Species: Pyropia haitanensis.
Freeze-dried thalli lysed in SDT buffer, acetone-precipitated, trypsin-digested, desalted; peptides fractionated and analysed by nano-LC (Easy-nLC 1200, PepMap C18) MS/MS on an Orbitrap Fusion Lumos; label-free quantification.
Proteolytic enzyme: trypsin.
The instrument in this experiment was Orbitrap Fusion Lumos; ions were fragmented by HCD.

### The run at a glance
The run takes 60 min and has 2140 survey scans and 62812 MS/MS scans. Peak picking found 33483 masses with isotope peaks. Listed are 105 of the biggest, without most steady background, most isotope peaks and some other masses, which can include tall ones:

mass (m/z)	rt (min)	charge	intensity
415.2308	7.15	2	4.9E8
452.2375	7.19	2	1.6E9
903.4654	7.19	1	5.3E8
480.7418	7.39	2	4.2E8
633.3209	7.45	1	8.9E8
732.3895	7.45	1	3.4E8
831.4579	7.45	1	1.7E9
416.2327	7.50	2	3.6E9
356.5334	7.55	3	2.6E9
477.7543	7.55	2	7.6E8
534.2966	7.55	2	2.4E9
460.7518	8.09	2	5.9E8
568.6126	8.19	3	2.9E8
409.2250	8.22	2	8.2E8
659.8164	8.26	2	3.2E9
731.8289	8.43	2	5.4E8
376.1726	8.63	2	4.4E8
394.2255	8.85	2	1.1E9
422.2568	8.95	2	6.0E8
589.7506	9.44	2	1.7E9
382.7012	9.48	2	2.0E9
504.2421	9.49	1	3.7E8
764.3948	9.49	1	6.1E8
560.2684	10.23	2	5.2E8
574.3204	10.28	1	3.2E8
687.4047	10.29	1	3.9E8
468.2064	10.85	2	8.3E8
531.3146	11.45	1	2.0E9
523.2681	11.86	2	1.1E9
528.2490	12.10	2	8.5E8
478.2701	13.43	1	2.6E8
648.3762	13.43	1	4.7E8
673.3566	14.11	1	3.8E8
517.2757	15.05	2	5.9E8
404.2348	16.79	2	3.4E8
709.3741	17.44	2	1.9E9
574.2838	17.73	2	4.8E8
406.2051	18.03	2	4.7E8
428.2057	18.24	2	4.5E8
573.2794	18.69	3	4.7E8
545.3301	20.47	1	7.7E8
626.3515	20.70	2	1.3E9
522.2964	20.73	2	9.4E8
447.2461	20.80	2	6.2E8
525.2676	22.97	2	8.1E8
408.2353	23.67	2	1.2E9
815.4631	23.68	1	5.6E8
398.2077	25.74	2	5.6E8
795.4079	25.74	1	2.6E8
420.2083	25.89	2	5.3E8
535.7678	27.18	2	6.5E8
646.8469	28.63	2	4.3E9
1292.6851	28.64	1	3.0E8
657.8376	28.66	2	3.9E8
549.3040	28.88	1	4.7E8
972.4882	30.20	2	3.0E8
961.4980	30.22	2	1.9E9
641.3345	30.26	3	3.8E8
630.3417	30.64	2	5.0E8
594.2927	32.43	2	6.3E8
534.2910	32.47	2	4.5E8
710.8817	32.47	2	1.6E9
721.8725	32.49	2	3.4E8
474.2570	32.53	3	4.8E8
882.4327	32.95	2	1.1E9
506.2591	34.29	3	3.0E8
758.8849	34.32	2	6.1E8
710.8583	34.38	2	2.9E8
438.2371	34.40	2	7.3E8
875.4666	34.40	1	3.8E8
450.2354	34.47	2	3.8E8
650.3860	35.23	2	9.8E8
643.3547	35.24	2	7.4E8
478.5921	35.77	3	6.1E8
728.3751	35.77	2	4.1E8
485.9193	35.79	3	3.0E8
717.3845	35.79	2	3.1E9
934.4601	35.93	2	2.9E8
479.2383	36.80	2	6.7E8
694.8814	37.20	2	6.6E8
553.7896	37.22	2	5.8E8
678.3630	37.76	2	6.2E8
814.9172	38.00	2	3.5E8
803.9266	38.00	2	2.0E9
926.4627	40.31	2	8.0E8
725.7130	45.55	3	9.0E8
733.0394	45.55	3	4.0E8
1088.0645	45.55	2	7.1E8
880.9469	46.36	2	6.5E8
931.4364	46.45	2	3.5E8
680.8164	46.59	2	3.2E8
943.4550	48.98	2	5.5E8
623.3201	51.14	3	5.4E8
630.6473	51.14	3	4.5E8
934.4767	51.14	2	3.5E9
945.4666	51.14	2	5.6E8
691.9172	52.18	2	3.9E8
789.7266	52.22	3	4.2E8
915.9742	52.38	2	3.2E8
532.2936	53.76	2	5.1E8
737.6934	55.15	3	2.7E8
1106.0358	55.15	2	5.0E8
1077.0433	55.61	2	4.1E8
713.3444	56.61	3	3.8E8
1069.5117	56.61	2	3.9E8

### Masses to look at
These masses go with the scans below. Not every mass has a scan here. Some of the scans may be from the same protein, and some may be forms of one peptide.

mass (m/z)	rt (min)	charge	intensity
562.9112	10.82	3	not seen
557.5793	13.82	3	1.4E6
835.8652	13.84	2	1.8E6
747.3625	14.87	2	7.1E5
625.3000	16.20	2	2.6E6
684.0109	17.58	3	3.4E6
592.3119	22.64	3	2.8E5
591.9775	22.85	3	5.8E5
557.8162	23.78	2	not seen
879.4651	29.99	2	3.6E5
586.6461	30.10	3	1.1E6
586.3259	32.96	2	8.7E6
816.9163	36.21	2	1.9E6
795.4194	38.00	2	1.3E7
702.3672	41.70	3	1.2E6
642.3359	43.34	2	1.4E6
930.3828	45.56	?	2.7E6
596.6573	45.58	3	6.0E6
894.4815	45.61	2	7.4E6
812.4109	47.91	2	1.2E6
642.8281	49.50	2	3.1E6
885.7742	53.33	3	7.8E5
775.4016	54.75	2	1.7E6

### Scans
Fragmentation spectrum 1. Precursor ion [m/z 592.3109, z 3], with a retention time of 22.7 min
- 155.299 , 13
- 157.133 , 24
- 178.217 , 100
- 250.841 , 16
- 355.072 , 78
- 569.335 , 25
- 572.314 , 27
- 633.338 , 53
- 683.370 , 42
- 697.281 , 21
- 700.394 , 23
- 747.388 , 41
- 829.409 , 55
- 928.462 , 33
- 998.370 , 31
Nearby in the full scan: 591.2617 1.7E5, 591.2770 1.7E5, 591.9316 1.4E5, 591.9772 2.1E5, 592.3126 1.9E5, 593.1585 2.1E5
Annotated peaks: {"y5": 633.338, "y6": 747.388, "b5": 572.314, "b7": 829.409, "b8": 928.462}
Peptide call: KQSEVQEVVNPIM[+15.9949]TR at M+1
Reliability: very likely
Source protein: Heat shock protein 70-2 (HSP70-2, V9VFS4, Pyropia haitanensis)

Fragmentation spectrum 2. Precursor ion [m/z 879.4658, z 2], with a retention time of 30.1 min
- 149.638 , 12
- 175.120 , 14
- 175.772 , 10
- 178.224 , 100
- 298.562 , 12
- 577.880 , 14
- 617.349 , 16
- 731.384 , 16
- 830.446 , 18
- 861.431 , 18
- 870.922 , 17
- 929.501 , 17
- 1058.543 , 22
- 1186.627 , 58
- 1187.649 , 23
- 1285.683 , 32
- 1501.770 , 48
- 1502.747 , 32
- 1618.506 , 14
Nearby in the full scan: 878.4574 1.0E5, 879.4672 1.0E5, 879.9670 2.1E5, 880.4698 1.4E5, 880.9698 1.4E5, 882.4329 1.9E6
Annotated peaks: {"y1": 175.120, "y5": 617.349, "y6": 731.384, "y7": 830.446, "y10": 1186.627, "y11": 1285.683, "y13": 1501.770}
Peptide call: KQSEVQEVVNPIMTR
Reliability: near certain
Source protein: Heat shock protein 70-2 (HSP70-2, V9VFS4, Pyropia haitanensis)

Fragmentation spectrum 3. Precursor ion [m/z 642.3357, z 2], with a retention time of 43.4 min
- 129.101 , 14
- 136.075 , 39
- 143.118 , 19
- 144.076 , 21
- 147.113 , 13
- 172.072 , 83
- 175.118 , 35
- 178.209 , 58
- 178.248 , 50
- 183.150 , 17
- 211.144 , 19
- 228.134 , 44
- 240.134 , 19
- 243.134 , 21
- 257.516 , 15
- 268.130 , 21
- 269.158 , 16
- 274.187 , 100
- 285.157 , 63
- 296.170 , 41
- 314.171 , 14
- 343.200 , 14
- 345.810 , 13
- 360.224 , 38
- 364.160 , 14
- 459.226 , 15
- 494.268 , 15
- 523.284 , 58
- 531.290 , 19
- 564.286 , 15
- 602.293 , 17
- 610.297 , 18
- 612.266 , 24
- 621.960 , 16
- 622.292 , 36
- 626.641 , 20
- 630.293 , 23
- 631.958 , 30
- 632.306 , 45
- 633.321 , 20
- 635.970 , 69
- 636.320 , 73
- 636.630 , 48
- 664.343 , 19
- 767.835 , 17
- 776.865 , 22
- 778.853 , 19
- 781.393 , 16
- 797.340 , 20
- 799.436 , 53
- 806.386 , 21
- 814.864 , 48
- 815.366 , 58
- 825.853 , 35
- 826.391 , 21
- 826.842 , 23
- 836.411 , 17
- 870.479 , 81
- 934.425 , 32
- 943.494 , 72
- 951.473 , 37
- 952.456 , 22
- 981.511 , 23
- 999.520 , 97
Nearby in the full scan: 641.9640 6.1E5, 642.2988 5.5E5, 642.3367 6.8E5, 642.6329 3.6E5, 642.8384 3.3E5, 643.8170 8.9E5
Annotated peaks: {"y1": 147.113, "y3": 360.224, "y4": 523.284, "y6": 799.436, "y7": 870.479, "y8": 999.520, "b2": 172.072, "b3": 285.157, "y1-H2O": 129.101, "y3-NH3": 343.200, "y8-H2O": 981.511, "b3-NH3": 268.130, "b6-H2O": 630.293, "a2": 144.076, "internal-LEA": 314.171, "imm(Y)": 136.075}
Peptide call: NGLEAYLYNVK
Reliability: near certain
Source protein: Heat shock protein 70-2 (HSP70-2, V9VFS4, Pyropia haitanensis)

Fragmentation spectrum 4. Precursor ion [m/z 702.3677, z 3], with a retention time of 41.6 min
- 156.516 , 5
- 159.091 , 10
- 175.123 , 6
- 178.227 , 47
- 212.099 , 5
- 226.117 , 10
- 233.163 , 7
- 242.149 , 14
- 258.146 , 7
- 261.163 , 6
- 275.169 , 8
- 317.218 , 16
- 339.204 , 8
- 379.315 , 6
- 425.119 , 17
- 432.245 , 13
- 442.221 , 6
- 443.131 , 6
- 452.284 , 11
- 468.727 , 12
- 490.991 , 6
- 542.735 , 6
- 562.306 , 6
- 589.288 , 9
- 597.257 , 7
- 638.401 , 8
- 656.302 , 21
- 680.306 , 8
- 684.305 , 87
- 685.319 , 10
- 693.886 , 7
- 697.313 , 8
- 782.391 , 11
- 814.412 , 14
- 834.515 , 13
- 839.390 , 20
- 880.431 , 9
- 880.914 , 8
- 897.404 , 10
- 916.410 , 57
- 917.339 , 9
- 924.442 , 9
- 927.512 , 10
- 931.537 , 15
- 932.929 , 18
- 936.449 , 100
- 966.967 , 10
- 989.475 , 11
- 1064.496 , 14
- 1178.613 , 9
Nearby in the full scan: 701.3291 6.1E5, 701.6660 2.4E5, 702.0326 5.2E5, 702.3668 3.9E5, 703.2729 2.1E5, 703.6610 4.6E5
Annotated peaks: none
Peptide call: no reliable match

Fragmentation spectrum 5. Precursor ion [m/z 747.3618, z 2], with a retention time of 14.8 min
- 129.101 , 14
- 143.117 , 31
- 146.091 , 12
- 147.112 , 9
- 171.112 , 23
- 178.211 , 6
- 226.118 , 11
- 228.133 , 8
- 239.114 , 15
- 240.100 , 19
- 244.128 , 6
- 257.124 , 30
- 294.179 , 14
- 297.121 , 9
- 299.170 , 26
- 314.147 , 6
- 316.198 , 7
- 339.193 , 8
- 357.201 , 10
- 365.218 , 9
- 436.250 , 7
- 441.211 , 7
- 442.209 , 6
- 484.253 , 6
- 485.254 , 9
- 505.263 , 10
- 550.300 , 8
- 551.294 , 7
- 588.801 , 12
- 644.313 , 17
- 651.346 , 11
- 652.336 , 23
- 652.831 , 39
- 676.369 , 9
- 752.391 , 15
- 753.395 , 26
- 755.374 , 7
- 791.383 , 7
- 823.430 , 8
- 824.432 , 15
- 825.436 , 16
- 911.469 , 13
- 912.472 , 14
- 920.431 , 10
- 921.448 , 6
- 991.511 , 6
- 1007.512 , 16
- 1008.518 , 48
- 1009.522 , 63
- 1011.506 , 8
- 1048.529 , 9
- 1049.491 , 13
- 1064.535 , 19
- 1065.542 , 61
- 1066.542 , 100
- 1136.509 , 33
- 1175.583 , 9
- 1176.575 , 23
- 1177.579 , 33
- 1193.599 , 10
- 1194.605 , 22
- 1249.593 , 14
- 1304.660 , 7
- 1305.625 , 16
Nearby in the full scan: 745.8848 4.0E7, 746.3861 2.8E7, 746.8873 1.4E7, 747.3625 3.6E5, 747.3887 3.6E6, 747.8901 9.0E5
Annotated peaks: {"y6": 676.369, "y7": 791.383, "y8": 920.431, "y9": 1049.491, "y10": 1136.509, "y11": 1249.593, "b2": 244.128, "b2-H2O": 226.118}
Peptide call: DKLSEEDASTLER at M+1
Reliability: very likely
Source protein: Heat shock protein 70-2 (HSP70-2, V9VFS4, Pyropia haitanensis)

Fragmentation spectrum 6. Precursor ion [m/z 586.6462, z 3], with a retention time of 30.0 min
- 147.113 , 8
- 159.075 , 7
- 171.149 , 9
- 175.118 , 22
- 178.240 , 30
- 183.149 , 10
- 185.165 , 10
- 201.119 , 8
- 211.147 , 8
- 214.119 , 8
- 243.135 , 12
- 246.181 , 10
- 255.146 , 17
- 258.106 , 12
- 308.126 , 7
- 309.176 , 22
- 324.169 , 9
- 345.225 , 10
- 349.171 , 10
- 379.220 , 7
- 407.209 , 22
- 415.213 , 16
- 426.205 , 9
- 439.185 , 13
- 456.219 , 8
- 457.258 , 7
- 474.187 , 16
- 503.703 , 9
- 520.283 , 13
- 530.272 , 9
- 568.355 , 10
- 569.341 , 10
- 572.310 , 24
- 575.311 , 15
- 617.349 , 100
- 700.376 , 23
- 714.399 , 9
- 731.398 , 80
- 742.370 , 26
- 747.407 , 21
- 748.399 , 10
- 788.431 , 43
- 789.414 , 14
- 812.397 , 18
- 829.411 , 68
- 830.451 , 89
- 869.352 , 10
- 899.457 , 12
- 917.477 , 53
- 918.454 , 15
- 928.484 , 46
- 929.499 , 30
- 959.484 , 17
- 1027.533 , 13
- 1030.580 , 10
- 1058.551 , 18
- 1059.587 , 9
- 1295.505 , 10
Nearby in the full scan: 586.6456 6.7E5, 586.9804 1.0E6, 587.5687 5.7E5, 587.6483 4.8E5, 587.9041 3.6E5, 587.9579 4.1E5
The same neutral mass as scan 2, in a different charge state and at about the same time. Recurring here: scan 2's y1, y5, y6 and y7.
Annotated peaks: {"y1": 175.118, "y3": 407.209, "y4": 520.283, "y5": 617.349, "y5++": 309.176, "y6": 731.398, "y7": 830.451, "y9": 1058.551, "b5": 572.310, "b6": 700.376, "b7": 829.411, "b7++": 415.213, "b8": 928.484, "b9": 1027.533, "y13-H2O++": 742.370, "b7-NH3": 812.397, "b8-NH3++": 456.219, "internal-PI-CO": 183.149, "internal-PI": 211.147, "internal-VN": 214.119}
Peptide call: KQSEVQEVVNPIMTR
Reliability: near certain
Source protein: Heat shock protein 70-2 (HSP70-2, V9VFS4, Pyropia haitanensis)

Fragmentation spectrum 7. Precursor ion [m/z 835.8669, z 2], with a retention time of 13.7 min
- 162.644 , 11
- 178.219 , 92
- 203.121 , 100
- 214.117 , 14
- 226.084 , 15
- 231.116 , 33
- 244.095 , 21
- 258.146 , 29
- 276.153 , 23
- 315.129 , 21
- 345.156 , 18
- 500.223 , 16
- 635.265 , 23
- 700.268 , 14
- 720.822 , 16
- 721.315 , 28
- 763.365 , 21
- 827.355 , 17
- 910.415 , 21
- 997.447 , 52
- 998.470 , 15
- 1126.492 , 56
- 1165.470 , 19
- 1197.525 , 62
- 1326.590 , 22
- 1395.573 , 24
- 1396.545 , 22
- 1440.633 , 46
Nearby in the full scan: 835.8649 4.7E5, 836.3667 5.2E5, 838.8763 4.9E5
Annotated peaks: {"y2": 276.153, "y7": 910.415, "y8": 997.447, "y9": 1126.492, "y10": 1197.525, "b2": 231.116, "b3": 345.156, "b12": 1395.573, "y2-H2O": 258.146, "a2": 203.121, "prec-NH3++": 827.355, "internal-VN": 214.117, "internal-NE-H2O": 226.084, "internal-NE": 244.095, "internal-NEA": 315.129}
Peptide call: MVNEAESFKDEDEK
Reliability: near certain
Source protein: Heat shock protein 70-2 (HSP70-2, V9VFS4, Pyropia haitanensis)

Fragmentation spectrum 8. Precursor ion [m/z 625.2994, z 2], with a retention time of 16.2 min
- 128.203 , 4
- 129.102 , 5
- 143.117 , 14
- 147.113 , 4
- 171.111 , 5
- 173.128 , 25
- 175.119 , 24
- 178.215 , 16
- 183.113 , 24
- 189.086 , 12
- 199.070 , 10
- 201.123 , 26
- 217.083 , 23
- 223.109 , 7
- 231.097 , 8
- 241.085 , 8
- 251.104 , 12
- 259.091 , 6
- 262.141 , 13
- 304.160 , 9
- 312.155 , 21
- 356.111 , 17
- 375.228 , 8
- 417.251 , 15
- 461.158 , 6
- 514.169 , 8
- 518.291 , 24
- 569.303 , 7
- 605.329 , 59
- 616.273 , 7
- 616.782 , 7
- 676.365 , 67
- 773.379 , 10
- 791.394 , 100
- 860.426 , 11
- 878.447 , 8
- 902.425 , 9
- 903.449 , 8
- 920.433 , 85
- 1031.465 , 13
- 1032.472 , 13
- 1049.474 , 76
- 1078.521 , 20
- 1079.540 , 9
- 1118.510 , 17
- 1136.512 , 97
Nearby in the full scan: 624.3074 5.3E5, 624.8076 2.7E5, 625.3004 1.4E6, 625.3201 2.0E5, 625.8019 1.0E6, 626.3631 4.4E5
Annotated peaks: {"y1": 175.119, "y2": 304.160, "y3": 417.251, "y4": 518.291, "y5": 605.329, "y6": 676.365, "y7": 791.394, "y8": 920.433, "y9": 1049.474, "y10": 1136.512, "b2": 201.123, "y7-H2O": 773.379, "y8-H2O": 902.425, "y9-H2O": 1031.465, "y10-H2O": 1118.510, "b2-H2O": 183.113, "b3-H2O": 312.155, "a2": 173.128, "prec-NH3++": 616.782, "internal-ST": 189.086, "internal-SE-H2O": 199.070, "internal-SE": 217.083, "internal-EE-CO": 231.097, "internal-EE": 259.091, "y9-H2O isotope": 1032.472}
Peptide call: LSEEDASTLER
Reliability: near certain
Source protein: Heat shock protein 70-2 (HSP70-2, V9VFS4, Pyropia haitanensis)

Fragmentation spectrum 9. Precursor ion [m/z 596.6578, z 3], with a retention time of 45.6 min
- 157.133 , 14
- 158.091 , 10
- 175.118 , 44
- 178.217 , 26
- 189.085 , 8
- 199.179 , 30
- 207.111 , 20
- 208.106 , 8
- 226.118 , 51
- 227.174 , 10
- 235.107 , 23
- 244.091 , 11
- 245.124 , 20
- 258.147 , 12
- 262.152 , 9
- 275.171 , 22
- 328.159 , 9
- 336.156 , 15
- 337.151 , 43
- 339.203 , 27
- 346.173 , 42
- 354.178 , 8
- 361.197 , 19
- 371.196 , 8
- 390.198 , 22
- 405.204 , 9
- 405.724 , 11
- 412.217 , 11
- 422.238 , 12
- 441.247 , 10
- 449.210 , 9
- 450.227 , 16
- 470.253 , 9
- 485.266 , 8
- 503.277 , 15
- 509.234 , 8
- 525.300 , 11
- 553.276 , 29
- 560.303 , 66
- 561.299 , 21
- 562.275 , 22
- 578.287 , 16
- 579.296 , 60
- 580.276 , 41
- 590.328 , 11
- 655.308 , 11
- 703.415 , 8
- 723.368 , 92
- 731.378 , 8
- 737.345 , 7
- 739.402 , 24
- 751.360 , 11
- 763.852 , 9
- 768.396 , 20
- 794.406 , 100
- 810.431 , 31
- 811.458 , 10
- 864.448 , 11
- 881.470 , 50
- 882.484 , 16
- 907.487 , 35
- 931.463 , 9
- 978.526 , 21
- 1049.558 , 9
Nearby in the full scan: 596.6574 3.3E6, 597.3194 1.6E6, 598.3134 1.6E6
Annotated peaks: {"y2": 275.171, "y3": 390.198, "y4": 503.277, "y5": 560.303, "y6": 723.368, "y7": 794.406, "y8": 907.487, "y9": 978.526, "y10": 1049.558, "b2": 227.174, "b4": 470.253, "b7": 739.402, "b8": 810.431, "b9": 881.470, "y2-NH3": 258.147, "y4-H2O": 485.266, "b9-NH3": 864.448, "a2": 199.179, "internal-AY-CO": 207.111, "internal-AY": 235.107, "internal-NE": 244.091, "internal-PTAAA": 412.217, "internal-PTAAAI": 525.300}
Peptide call: IINEPTAAAIAYGLDQK
Reliability: near certain
Source protein: Heat shock protein 70-2 (HSP70-2, V9VFS4, Pyropia haitanensis)

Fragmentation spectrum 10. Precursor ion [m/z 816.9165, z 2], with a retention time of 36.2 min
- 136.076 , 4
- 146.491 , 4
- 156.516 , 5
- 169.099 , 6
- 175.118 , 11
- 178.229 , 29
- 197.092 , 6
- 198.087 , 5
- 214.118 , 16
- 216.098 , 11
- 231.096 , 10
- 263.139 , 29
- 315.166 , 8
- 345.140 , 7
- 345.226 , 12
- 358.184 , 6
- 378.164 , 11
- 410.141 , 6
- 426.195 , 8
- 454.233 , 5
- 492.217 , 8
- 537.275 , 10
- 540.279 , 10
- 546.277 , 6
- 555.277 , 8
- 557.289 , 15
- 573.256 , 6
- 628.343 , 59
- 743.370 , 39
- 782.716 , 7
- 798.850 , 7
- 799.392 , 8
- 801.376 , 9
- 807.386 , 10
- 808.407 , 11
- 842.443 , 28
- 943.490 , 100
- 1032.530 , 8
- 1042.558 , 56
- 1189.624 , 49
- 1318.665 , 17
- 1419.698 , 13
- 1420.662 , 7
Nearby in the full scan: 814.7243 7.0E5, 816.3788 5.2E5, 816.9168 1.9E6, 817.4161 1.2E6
Annotated peaks: {"y1": 175.118, "y3": 345.226, "y6": 628.343, "y7": 743.370, "y8": 842.443, "y9": 943.490, "y10": 1042.558, "y11": 1189.624, "y12": 1318.665, "y13": 1419.698, "b2": 214.118, "b3": 315.166, "y5-NH3": 540.279, "b2-NH3": 197.092, "b4-H2O": 426.195, "prec-NH3++": 808.407, "internal-AP": 169.099, "internal-NT-H2O": 198.087, "internal-NT": 216.098, "internal-TE": 231.096, "internal-NTE": 345.140, "internal-TEF": 378.164}
Peptide call: VNTEFVTVDAPDAVR
Reliability: near certain
Source protein: Uncharacterized protein (I4F81_000305, A0ACC3BIV2, Pyropia yezoensis)

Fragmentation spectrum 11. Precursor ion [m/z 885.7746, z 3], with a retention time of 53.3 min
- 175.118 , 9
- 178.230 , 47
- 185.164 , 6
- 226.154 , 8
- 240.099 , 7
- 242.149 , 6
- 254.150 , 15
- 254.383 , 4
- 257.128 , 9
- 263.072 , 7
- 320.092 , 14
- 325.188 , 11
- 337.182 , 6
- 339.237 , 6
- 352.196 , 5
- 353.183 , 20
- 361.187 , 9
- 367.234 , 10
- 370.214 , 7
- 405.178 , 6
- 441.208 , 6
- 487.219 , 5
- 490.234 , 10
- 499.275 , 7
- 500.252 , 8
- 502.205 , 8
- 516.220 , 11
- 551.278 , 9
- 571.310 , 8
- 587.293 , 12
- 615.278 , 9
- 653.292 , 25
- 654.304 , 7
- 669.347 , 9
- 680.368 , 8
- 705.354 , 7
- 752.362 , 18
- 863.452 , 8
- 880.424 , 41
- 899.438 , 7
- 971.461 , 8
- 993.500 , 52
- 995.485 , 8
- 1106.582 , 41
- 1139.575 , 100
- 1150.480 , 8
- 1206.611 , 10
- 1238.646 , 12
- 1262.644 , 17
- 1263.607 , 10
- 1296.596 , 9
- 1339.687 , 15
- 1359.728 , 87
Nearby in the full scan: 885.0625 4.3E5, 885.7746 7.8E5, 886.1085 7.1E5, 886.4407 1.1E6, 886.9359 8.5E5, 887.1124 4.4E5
Annotated peaks: {"y1": 175.118, "y3": 361.187, "y4": 490.234, "y5": 653.292, "y6": 752.362, "y7": 880.424, "y8": 993.500, "y9": 1106.582, "y12": 1359.728, "y12++": 680.368, "b2": 257.128, "b3": 370.214, "b6": 705.354, "b11": 1296.596, "b2-NH3": 240.099, "b3-H2O": 352.196, "b3-NH3": 353.183, "b4-H2O": 499.275, "b4-NH3": 500.252, "b5-NH3": 587.293, "internal-QI": 242.149, "internal-PGV": 254.150, "internal-PGVL": 367.234}
Peptide call: QQIFSTYADNQPGVLIQVYEGER
Reliability: near certain
Source protein: Heat shock protein 70-2 (HSP70-2, V9VFS4, Pyropia haitanensis)

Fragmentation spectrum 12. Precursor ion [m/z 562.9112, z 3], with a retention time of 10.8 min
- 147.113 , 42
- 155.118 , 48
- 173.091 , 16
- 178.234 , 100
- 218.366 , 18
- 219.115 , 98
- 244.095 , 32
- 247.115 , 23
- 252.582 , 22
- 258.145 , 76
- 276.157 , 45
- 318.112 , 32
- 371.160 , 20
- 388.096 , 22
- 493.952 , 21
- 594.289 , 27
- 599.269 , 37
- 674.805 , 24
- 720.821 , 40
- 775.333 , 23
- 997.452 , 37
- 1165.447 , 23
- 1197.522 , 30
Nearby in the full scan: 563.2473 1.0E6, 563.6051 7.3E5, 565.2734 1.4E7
Compared with scan 7, this peptide measures about 15.99 Da heavier. The peaks in common include scan 7's y2, y8 and y10. Moved by the same mass: that scan's b2 to 247.115.
Annotated peaks: {"y1": 147.113, "y2": 276.157, "y8": 997.452, "y10": 1197.522, "y10++": 599.269, "y12++": 720.821, "b2": 247.115, "y2-H2O": 258.145, "a2": 219.115, "internal-NE": 244.095}
Peptide call: M[+15.9949]VNEAESFKDEDEK
Reliability: very likely
Source protein: Heat shock protein 70-2 (HSP70-2, V9VFS4, Pyropia haitanensis)

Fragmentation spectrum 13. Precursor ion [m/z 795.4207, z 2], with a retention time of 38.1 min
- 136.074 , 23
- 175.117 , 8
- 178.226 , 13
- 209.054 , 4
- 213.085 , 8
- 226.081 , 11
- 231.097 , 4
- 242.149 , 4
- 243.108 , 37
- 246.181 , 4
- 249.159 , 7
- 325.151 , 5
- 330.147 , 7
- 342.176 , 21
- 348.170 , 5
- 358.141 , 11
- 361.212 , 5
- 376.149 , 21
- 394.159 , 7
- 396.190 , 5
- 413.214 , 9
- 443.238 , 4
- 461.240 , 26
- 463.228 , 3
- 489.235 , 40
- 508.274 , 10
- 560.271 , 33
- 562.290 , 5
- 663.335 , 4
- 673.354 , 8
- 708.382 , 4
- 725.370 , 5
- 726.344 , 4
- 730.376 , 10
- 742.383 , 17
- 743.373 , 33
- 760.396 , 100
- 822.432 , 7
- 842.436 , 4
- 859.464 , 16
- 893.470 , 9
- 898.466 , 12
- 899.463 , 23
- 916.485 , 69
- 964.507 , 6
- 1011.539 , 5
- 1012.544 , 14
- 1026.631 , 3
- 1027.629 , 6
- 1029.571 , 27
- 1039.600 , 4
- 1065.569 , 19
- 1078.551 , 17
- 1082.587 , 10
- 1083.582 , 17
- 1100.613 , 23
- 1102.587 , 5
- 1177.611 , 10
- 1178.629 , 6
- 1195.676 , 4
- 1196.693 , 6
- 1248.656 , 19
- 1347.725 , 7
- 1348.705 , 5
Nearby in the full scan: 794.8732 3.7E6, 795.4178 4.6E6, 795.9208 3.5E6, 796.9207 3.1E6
Annotated peaks: {"y2": 246.181, "y3": 361.212, "y4": 508.274, "y6": 708.382, "y7": 822.432, "y8": 893.470, "y9": 964.507, "y10": 1078.551, "y11": 1177.611, "y12": 1248.656, "y13": 1347.725, "b2": 243.108, "b3": 342.176, "b4": 413.214, "b2-NH3": 226.081, "b3-NH3": 325.151, "b4-NH3": 396.190, "internal-VFDV": 461.240}
Peptide call: NQVAVNAANTVFDVK
Reliability: near certain
Source protein: Heat shock protein 70-2 (HSP70-2, V9VFS4, Pyropia haitanensis)

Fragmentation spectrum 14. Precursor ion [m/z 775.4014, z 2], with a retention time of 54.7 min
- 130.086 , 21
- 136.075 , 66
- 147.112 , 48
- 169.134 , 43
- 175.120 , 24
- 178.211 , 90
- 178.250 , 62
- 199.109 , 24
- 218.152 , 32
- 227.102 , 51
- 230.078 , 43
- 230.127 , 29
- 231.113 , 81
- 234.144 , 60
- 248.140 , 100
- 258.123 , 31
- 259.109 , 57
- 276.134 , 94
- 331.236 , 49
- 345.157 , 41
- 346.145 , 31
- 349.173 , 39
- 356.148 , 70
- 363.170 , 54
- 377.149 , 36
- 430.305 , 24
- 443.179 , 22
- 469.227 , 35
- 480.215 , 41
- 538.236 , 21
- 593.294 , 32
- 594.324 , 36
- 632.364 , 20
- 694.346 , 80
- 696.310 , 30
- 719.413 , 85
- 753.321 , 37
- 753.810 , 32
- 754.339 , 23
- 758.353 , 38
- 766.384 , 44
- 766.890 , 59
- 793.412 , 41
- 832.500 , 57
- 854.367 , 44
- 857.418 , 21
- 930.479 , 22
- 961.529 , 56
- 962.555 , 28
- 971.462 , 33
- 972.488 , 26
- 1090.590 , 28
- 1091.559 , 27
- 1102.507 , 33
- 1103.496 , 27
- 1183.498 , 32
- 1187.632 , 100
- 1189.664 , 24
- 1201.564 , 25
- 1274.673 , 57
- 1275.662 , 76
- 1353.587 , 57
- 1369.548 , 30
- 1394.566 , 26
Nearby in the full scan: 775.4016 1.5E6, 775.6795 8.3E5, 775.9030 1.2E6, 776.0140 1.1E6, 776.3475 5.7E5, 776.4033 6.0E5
Annotated peaks: {"y1": 147.112, "y2": 218.152, "y3": 331.236, "y4": 430.305, "y7": 719.413, "y8": 832.500, "y9": 961.529, "y10": 1090.590, "y11": 1187.632, "y11++": 594.324, "y12": 1274.673, "b2": 276.134, "b3": 363.170, "y1-NH3": 130.086, "b2-H2O": 258.123, "b2-NH3": 259.109, "b3-H2O": 345.157, "b3-NH3": 346.145, "b9-H2O": 971.462, "b10-H2O": 1102.507, "b10-NH3": 1103.496, "b11-H2O": 1201.564, "a2": 248.140, "prec-NH3++": 766.890, "internal-PE-CO": 199.109, "internal-PE": 227.102, "internal-PEE": 356.148, "internal-SPEE": 443.179}
Peptide call: QFSPEEISAMVLAK
Reliability: near certain
Source protein: Heat shock protein 70-2 (HSP70-2, V9VFS4, Pyropia haitanensis)

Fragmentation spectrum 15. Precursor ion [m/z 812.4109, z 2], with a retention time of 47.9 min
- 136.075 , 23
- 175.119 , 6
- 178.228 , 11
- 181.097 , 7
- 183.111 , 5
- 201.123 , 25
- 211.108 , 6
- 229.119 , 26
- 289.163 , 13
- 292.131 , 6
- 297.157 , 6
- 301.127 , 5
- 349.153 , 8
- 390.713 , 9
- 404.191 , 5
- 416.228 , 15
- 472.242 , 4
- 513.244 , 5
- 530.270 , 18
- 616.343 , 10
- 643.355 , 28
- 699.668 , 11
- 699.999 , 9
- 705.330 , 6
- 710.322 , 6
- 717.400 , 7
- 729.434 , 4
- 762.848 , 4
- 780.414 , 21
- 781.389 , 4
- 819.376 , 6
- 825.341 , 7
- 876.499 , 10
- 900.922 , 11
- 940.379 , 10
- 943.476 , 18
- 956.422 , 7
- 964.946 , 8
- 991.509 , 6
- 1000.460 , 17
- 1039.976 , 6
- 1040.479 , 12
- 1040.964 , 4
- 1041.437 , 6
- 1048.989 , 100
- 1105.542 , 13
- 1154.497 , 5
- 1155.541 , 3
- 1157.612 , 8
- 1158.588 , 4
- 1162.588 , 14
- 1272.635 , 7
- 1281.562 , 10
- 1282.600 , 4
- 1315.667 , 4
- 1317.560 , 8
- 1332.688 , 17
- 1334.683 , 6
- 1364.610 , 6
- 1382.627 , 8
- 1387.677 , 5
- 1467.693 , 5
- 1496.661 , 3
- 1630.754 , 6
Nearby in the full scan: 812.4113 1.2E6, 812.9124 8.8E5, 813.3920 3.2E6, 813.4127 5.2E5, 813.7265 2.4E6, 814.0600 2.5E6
Annotated peaks: {"y1": 175.119, "y2": 289.163, "y3": 404.191, "y5": 616.343, "y6": 729.434, "y7": 876.499, "y8": 991.509, "y9": 1105.542, "y10": 1162.588, "y12": 1332.688, "b2": 292.131, "b3": 349.153, "y12-NH3": 1315.667, "imm(Y)": 136.075}
Peptide call: YQGLGNDFILVDNR
Reliability: near certain
Source protein: Uncharacterized protein (I4F81_000305, A0ACC3BIV2, Pyropia yezoensis)

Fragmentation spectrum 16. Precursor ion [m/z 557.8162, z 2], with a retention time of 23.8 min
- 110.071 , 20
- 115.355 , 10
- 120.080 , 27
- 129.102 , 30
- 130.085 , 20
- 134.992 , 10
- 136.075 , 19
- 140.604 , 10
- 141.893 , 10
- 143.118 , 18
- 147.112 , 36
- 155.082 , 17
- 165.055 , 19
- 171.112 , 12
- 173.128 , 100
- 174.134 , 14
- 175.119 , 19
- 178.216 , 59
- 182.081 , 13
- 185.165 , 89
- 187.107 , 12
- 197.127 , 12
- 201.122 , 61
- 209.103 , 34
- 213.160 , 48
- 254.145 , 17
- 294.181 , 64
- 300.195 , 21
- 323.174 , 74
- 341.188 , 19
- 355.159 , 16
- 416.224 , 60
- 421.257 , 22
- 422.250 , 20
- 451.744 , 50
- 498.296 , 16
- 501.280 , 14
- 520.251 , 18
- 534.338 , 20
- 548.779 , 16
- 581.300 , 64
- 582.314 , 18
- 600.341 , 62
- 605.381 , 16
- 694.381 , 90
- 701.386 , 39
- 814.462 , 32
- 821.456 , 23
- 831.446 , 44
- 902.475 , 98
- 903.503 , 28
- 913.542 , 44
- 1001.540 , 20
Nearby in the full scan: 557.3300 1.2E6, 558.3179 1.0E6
Annotated peaks: {"y1": 147.112, "y2": 294.181, "y5": 581.300, "y6": 694.381, "y7": 831.446, "y7++": 416.224, "y8": 902.475, "y8++": 451.744, "y9": 1001.540, "y9++": 501.280, "b2": 213.160, "b4": 421.257, "b5": 534.338, "b6": 605.381, "b8": 821.456, "y1-H2O": 129.102, "y1-NH3": 130.085, "a2": 185.165, "internal-VA-CO": 143.118, "internal-VA": 171.112, "internal-AH": 209.103, "imm(H)": 110.071, "imm(F)": 120.080}
Peptide call: LVAHLASEFK
Reliability: near certain
Source protein: Heat shock protein 70-2 (HSP70-2, V9VFS4, Pyropia haitanensis)
Probable second peptide in the scan: TVVLTPEQVK, charge 2, m/z 557.33; its peaks: b2 201.122, b3 300.195, y5 600.341, y6 701.386, y8 913.542

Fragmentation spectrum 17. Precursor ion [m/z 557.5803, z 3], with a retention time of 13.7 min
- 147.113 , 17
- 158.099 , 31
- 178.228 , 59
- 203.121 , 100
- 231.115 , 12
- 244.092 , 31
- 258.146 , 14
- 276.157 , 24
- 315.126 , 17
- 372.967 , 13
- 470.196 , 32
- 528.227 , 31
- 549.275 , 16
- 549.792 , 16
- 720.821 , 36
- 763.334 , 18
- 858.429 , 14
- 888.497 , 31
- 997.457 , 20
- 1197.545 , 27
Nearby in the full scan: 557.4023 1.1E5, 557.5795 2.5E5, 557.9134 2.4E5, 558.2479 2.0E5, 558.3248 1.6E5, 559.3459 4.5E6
Same neutral mass as scan 7, in a different charge state and at about the same time. The peaks in common include scan 7's b2, y2, y8 and y10.
Annotated peaks: {"y1": 147.113, "y2": 276.157, "y6": 763.334, "y8": 997.457, "y10": 1197.545, "y12++": 720.821, "b2": 231.115, "y2-H2O": 258.146, "a2": 203.121}
Peptide call: MVNEAESFKDEDEK
Reliability: very likely
Source protein: Heat shock protein 70-2 (HSP70-2, V9VFS4, Pyropia haitanensis)

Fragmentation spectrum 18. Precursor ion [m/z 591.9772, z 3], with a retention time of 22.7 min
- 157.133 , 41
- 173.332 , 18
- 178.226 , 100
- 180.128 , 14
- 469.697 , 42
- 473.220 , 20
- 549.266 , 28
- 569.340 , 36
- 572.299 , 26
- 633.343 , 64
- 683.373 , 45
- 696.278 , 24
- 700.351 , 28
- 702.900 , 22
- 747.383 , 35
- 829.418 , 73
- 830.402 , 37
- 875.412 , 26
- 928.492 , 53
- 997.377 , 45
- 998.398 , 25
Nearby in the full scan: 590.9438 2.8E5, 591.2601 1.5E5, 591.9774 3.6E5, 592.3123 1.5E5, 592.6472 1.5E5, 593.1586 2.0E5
Compared with scan 6, the neutral mass is about 15.99 Da heavier. Recurring here: scan 6's b5 and b7. Moved by the same mass: scan 6's y5 to 633.343, y6 to 747.383.
Annotated peaks: {"y5": 633.343, "y6": 747.383, "b5": 572.299, "b6": 700.351, "b7": 829.418, "y5-CH4SO": 569.340, "y8-NH3": 928.492}
Peptide call: KQSEVQEVVNPIM[+15.9949]TR
Reliability: very likely
Source protein: Heat shock protein 70-2 (HSP70-2, V9VFS4, Pyropia haitanensis)

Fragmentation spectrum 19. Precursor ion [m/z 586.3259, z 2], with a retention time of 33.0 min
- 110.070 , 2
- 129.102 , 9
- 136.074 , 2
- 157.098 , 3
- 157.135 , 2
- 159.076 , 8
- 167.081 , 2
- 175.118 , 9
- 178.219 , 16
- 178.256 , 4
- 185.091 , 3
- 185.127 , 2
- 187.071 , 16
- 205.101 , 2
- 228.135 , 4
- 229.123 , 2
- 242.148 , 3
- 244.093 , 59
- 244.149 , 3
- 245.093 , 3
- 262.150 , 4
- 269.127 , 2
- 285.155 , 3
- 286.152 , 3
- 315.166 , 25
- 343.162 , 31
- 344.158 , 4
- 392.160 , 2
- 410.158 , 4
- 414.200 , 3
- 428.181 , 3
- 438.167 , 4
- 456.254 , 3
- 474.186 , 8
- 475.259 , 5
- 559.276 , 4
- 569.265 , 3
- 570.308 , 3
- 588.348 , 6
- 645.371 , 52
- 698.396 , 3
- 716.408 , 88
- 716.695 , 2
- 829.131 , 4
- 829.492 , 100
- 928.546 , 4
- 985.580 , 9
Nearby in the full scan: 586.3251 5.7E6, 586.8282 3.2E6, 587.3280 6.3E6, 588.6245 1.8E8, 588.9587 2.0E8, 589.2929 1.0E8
Annotated peaks: {"y1": 175.118, "y2": 262.150, "y4": 475.259, "y5": 588.348, "y6": 645.371, "y7": 716.408, "y8": 829.492, "y9": 928.546, "y10": 985.580, "b2": 187.071, "b3": 244.093, "b4": 343.162, "b5": 456.254, "y7-H2O": 698.396, "a2": 159.076, "a4": 315.166, "internal-GV-CO": 129.102, "internal-GV": 157.098, "internal-IA-CO": 157.135, "internal-IA": 185.127, "internal-LN": 228.135, "internal-IAG": 242.148, "internal-GLN": 285.155}
Peptide call: DAGVIAGLNVSR
Reliability: near certain
Source protein: Heat shock protein 70-2 (HSP70-2, V9VFS4, Pyropia haitanensis)

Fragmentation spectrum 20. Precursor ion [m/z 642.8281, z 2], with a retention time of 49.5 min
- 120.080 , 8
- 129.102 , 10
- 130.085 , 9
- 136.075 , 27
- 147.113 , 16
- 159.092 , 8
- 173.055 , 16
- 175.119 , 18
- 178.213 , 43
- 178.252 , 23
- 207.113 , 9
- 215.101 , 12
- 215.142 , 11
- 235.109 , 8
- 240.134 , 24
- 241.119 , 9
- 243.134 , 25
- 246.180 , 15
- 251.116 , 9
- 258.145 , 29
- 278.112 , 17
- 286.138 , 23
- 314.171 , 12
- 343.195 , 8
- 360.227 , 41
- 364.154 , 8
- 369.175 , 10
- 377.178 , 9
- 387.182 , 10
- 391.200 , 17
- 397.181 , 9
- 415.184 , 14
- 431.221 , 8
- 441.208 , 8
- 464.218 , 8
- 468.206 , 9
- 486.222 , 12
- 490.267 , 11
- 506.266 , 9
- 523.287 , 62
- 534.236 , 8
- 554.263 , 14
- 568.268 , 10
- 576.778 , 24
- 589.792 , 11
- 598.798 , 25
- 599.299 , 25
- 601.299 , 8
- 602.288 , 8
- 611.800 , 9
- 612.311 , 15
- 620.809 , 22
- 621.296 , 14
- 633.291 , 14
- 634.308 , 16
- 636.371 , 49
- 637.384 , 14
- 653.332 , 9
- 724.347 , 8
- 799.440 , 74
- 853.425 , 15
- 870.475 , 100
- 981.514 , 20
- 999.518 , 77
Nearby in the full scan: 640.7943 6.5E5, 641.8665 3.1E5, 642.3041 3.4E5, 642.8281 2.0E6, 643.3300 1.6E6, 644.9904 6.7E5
Relative to scan 3, this peptide measures about 0.98 Da heavier. Shared peaks include scan 3's y1, y3, y4, y6, y7 and y8. Shifted by that mass: scan 3's b2 to 173.055, b3 to 286.138.
Annotated peaks: {"y1": 147.113, "y2": 246.180, "y3": 360.227, "y4": 523.287, "y5": 636.371, "y6": 799.440, "y7": 870.475, "y8": 999.518, "b2": 173.055, "b3": 286.138, "b4": 415.184, "b5": 486.222, "y1-H2O": 129.102, "y1-NH3": 130.085, "y3-NH3": 343.195, "y4-NH3": 506.266, "y8-H2O": 981.514, "b5-H2O": 468.206, "a3": 258.145, "prec-NH3++": 634.308, "internal-AY-CO": 207.113, "internal-AY": 235.109, "internal-LE": 243.134, "internal-YN": 278.112, "internal-LEA": 314.171, "internal-LYN": 391.200, "internal-LYNV": 490.267, "internal-YLYN": 554.263, "imm(Y)": 136.075}
Peptide call: N[+0.9840]GLEAYLYNVK
Reliability: near certain
Source protein: Heat shock protein 70-2 (HSP70-2, V9VFS4, Pyropia haitanensis)

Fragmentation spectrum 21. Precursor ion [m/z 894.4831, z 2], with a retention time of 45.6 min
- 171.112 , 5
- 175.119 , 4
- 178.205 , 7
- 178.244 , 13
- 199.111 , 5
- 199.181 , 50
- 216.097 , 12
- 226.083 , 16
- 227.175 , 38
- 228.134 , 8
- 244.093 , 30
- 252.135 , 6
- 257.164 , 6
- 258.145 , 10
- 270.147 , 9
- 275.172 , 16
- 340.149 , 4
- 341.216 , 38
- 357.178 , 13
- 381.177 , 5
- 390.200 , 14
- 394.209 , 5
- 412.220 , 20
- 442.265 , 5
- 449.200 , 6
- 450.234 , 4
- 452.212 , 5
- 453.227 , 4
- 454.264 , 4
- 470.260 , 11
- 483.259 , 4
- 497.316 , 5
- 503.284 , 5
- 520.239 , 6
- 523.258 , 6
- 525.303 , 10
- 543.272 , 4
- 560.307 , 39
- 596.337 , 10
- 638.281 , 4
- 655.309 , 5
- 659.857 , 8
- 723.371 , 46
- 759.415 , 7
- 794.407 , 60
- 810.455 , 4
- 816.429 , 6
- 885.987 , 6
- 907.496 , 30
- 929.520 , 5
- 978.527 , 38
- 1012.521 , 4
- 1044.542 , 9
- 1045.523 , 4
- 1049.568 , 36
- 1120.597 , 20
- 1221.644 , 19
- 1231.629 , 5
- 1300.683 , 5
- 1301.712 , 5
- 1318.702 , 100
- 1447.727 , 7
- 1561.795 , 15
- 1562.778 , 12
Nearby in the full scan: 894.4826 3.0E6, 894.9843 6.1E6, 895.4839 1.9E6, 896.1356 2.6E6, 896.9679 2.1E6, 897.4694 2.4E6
Same neutral mass as scan 9, in a different charge state and at about the same time. The peaks in common include scan 9's y3, y4, y5, y6, y7, y8, y9 and y10.
Annotated peaks: {"y2": 275.172, "y3": 390.200, "y4": 503.284, "y5": 560.307, "y6": 723.371, "y7": 794.407, "y8": 907.496, "y9": 978.527, "y10": 1049.568, "y11": 1120.597, "y12": 1221.644, "y13": 1318.702, "y13++": 659.857, "y14": 1447.727, "y15": 1561.795, "b2": 227.175, "b3": 341.216, "b4": 470.260, "y2-H2O": 257.164, "y2-NH3": 258.145, "y5-NH3": 543.272, "y13-H2O": 1300.683, "b4-NH3": 453.227, "a2": 199.181, "a4": 442.265, "internal-GL": 171.112, "internal-NE-CO": 216.097, "internal-NE-H2O": 226.083, "internal-IN": 228.134, "internal-NE": 244.093, "internal-PTA-H2O": 252.135, "internal-PTA": 270.147, "internal-INE": 357.178, "internal-PTAAA": 412.220, "internal-PTAAAI": 525.303}
Peptide call: IINEPTAAAIAYGLDQK
Reliability: near certain
Source protein: Heat shock protein 70-2 (HSP70-2, V9VFS4, Pyropia haitanensis)

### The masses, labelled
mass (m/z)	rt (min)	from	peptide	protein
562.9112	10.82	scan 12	M[+15.9949]VNEAESFKDEDEK	HSP70-2
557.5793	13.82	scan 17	MVNEAESFKDEDEK	HSP70-2
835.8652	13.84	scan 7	MVNEAESFKDEDEK	HSP70-2
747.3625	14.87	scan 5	DKLSEEDASTLER at M+1	HSP70-2
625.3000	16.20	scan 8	LSEEDASTLER	HSP70-2
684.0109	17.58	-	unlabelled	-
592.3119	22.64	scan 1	KQSEVQEVVNPIM[+15.9949]TR at M+1	HSP70-2
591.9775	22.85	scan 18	KQSEVQEVVNPIM[+15.9949]TR	HSP70-2
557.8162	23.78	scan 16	LVAHLASEFK	HSP70-2
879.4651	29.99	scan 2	KQSEVQEVVNPIMTR	HSP70-2
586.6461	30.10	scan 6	KQSEVQEVVNPIMTR	HSP70-2
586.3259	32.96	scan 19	DAGVIAGLNVSR	HSP70-2
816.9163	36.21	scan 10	VNTEFVTVDAPDAVR	Uncharacterized protein (A0ACC3BIV2)
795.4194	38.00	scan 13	NQVAVNAANTVFDVK	HSP70-2
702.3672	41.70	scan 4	unlabelled	-
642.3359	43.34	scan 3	NGLEAYLYNVK	HSP70-2
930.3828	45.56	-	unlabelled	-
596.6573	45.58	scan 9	IINEPTAAAIAYGLDQK	HSP70-2
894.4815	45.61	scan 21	IINEPTAAAIAYGLDQK	HSP70-2
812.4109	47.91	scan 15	YQGLGNDFILVDNR	Uncharacterized protein (A0ACC3BIV2)
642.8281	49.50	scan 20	N[+0.9840]GLEAYLYNVK	HSP70-2
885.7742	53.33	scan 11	QQIFSTYADNQPGVLIQVYEGER	HSP70-2
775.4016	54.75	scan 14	QFSPEEISAMVLAK	HSP70-2

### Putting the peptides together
- Scans 1, 2, 3, 5, 6, 7, 8, 9, 11, 12, 13, 14, 16, 17, 18, 19, 20 and 21: 11 peptides of Heat shock protein 70-2 (HSP70-2, V9VFS4, Pyropia haitanensis). These scans cover residues 57-71, 114-127, 161-189, 243-252, 431-453, 524-537, 546-556, 567-579 and 602-616 of its 668 residues.
- Scans 10 and 15: 2 peptides of Uncharacterized protein (I4F81_000305, A0ACC3BIV2, Pyropia yezoensis). These scans cover residues 32-45 and 225-239 of its 310 residues.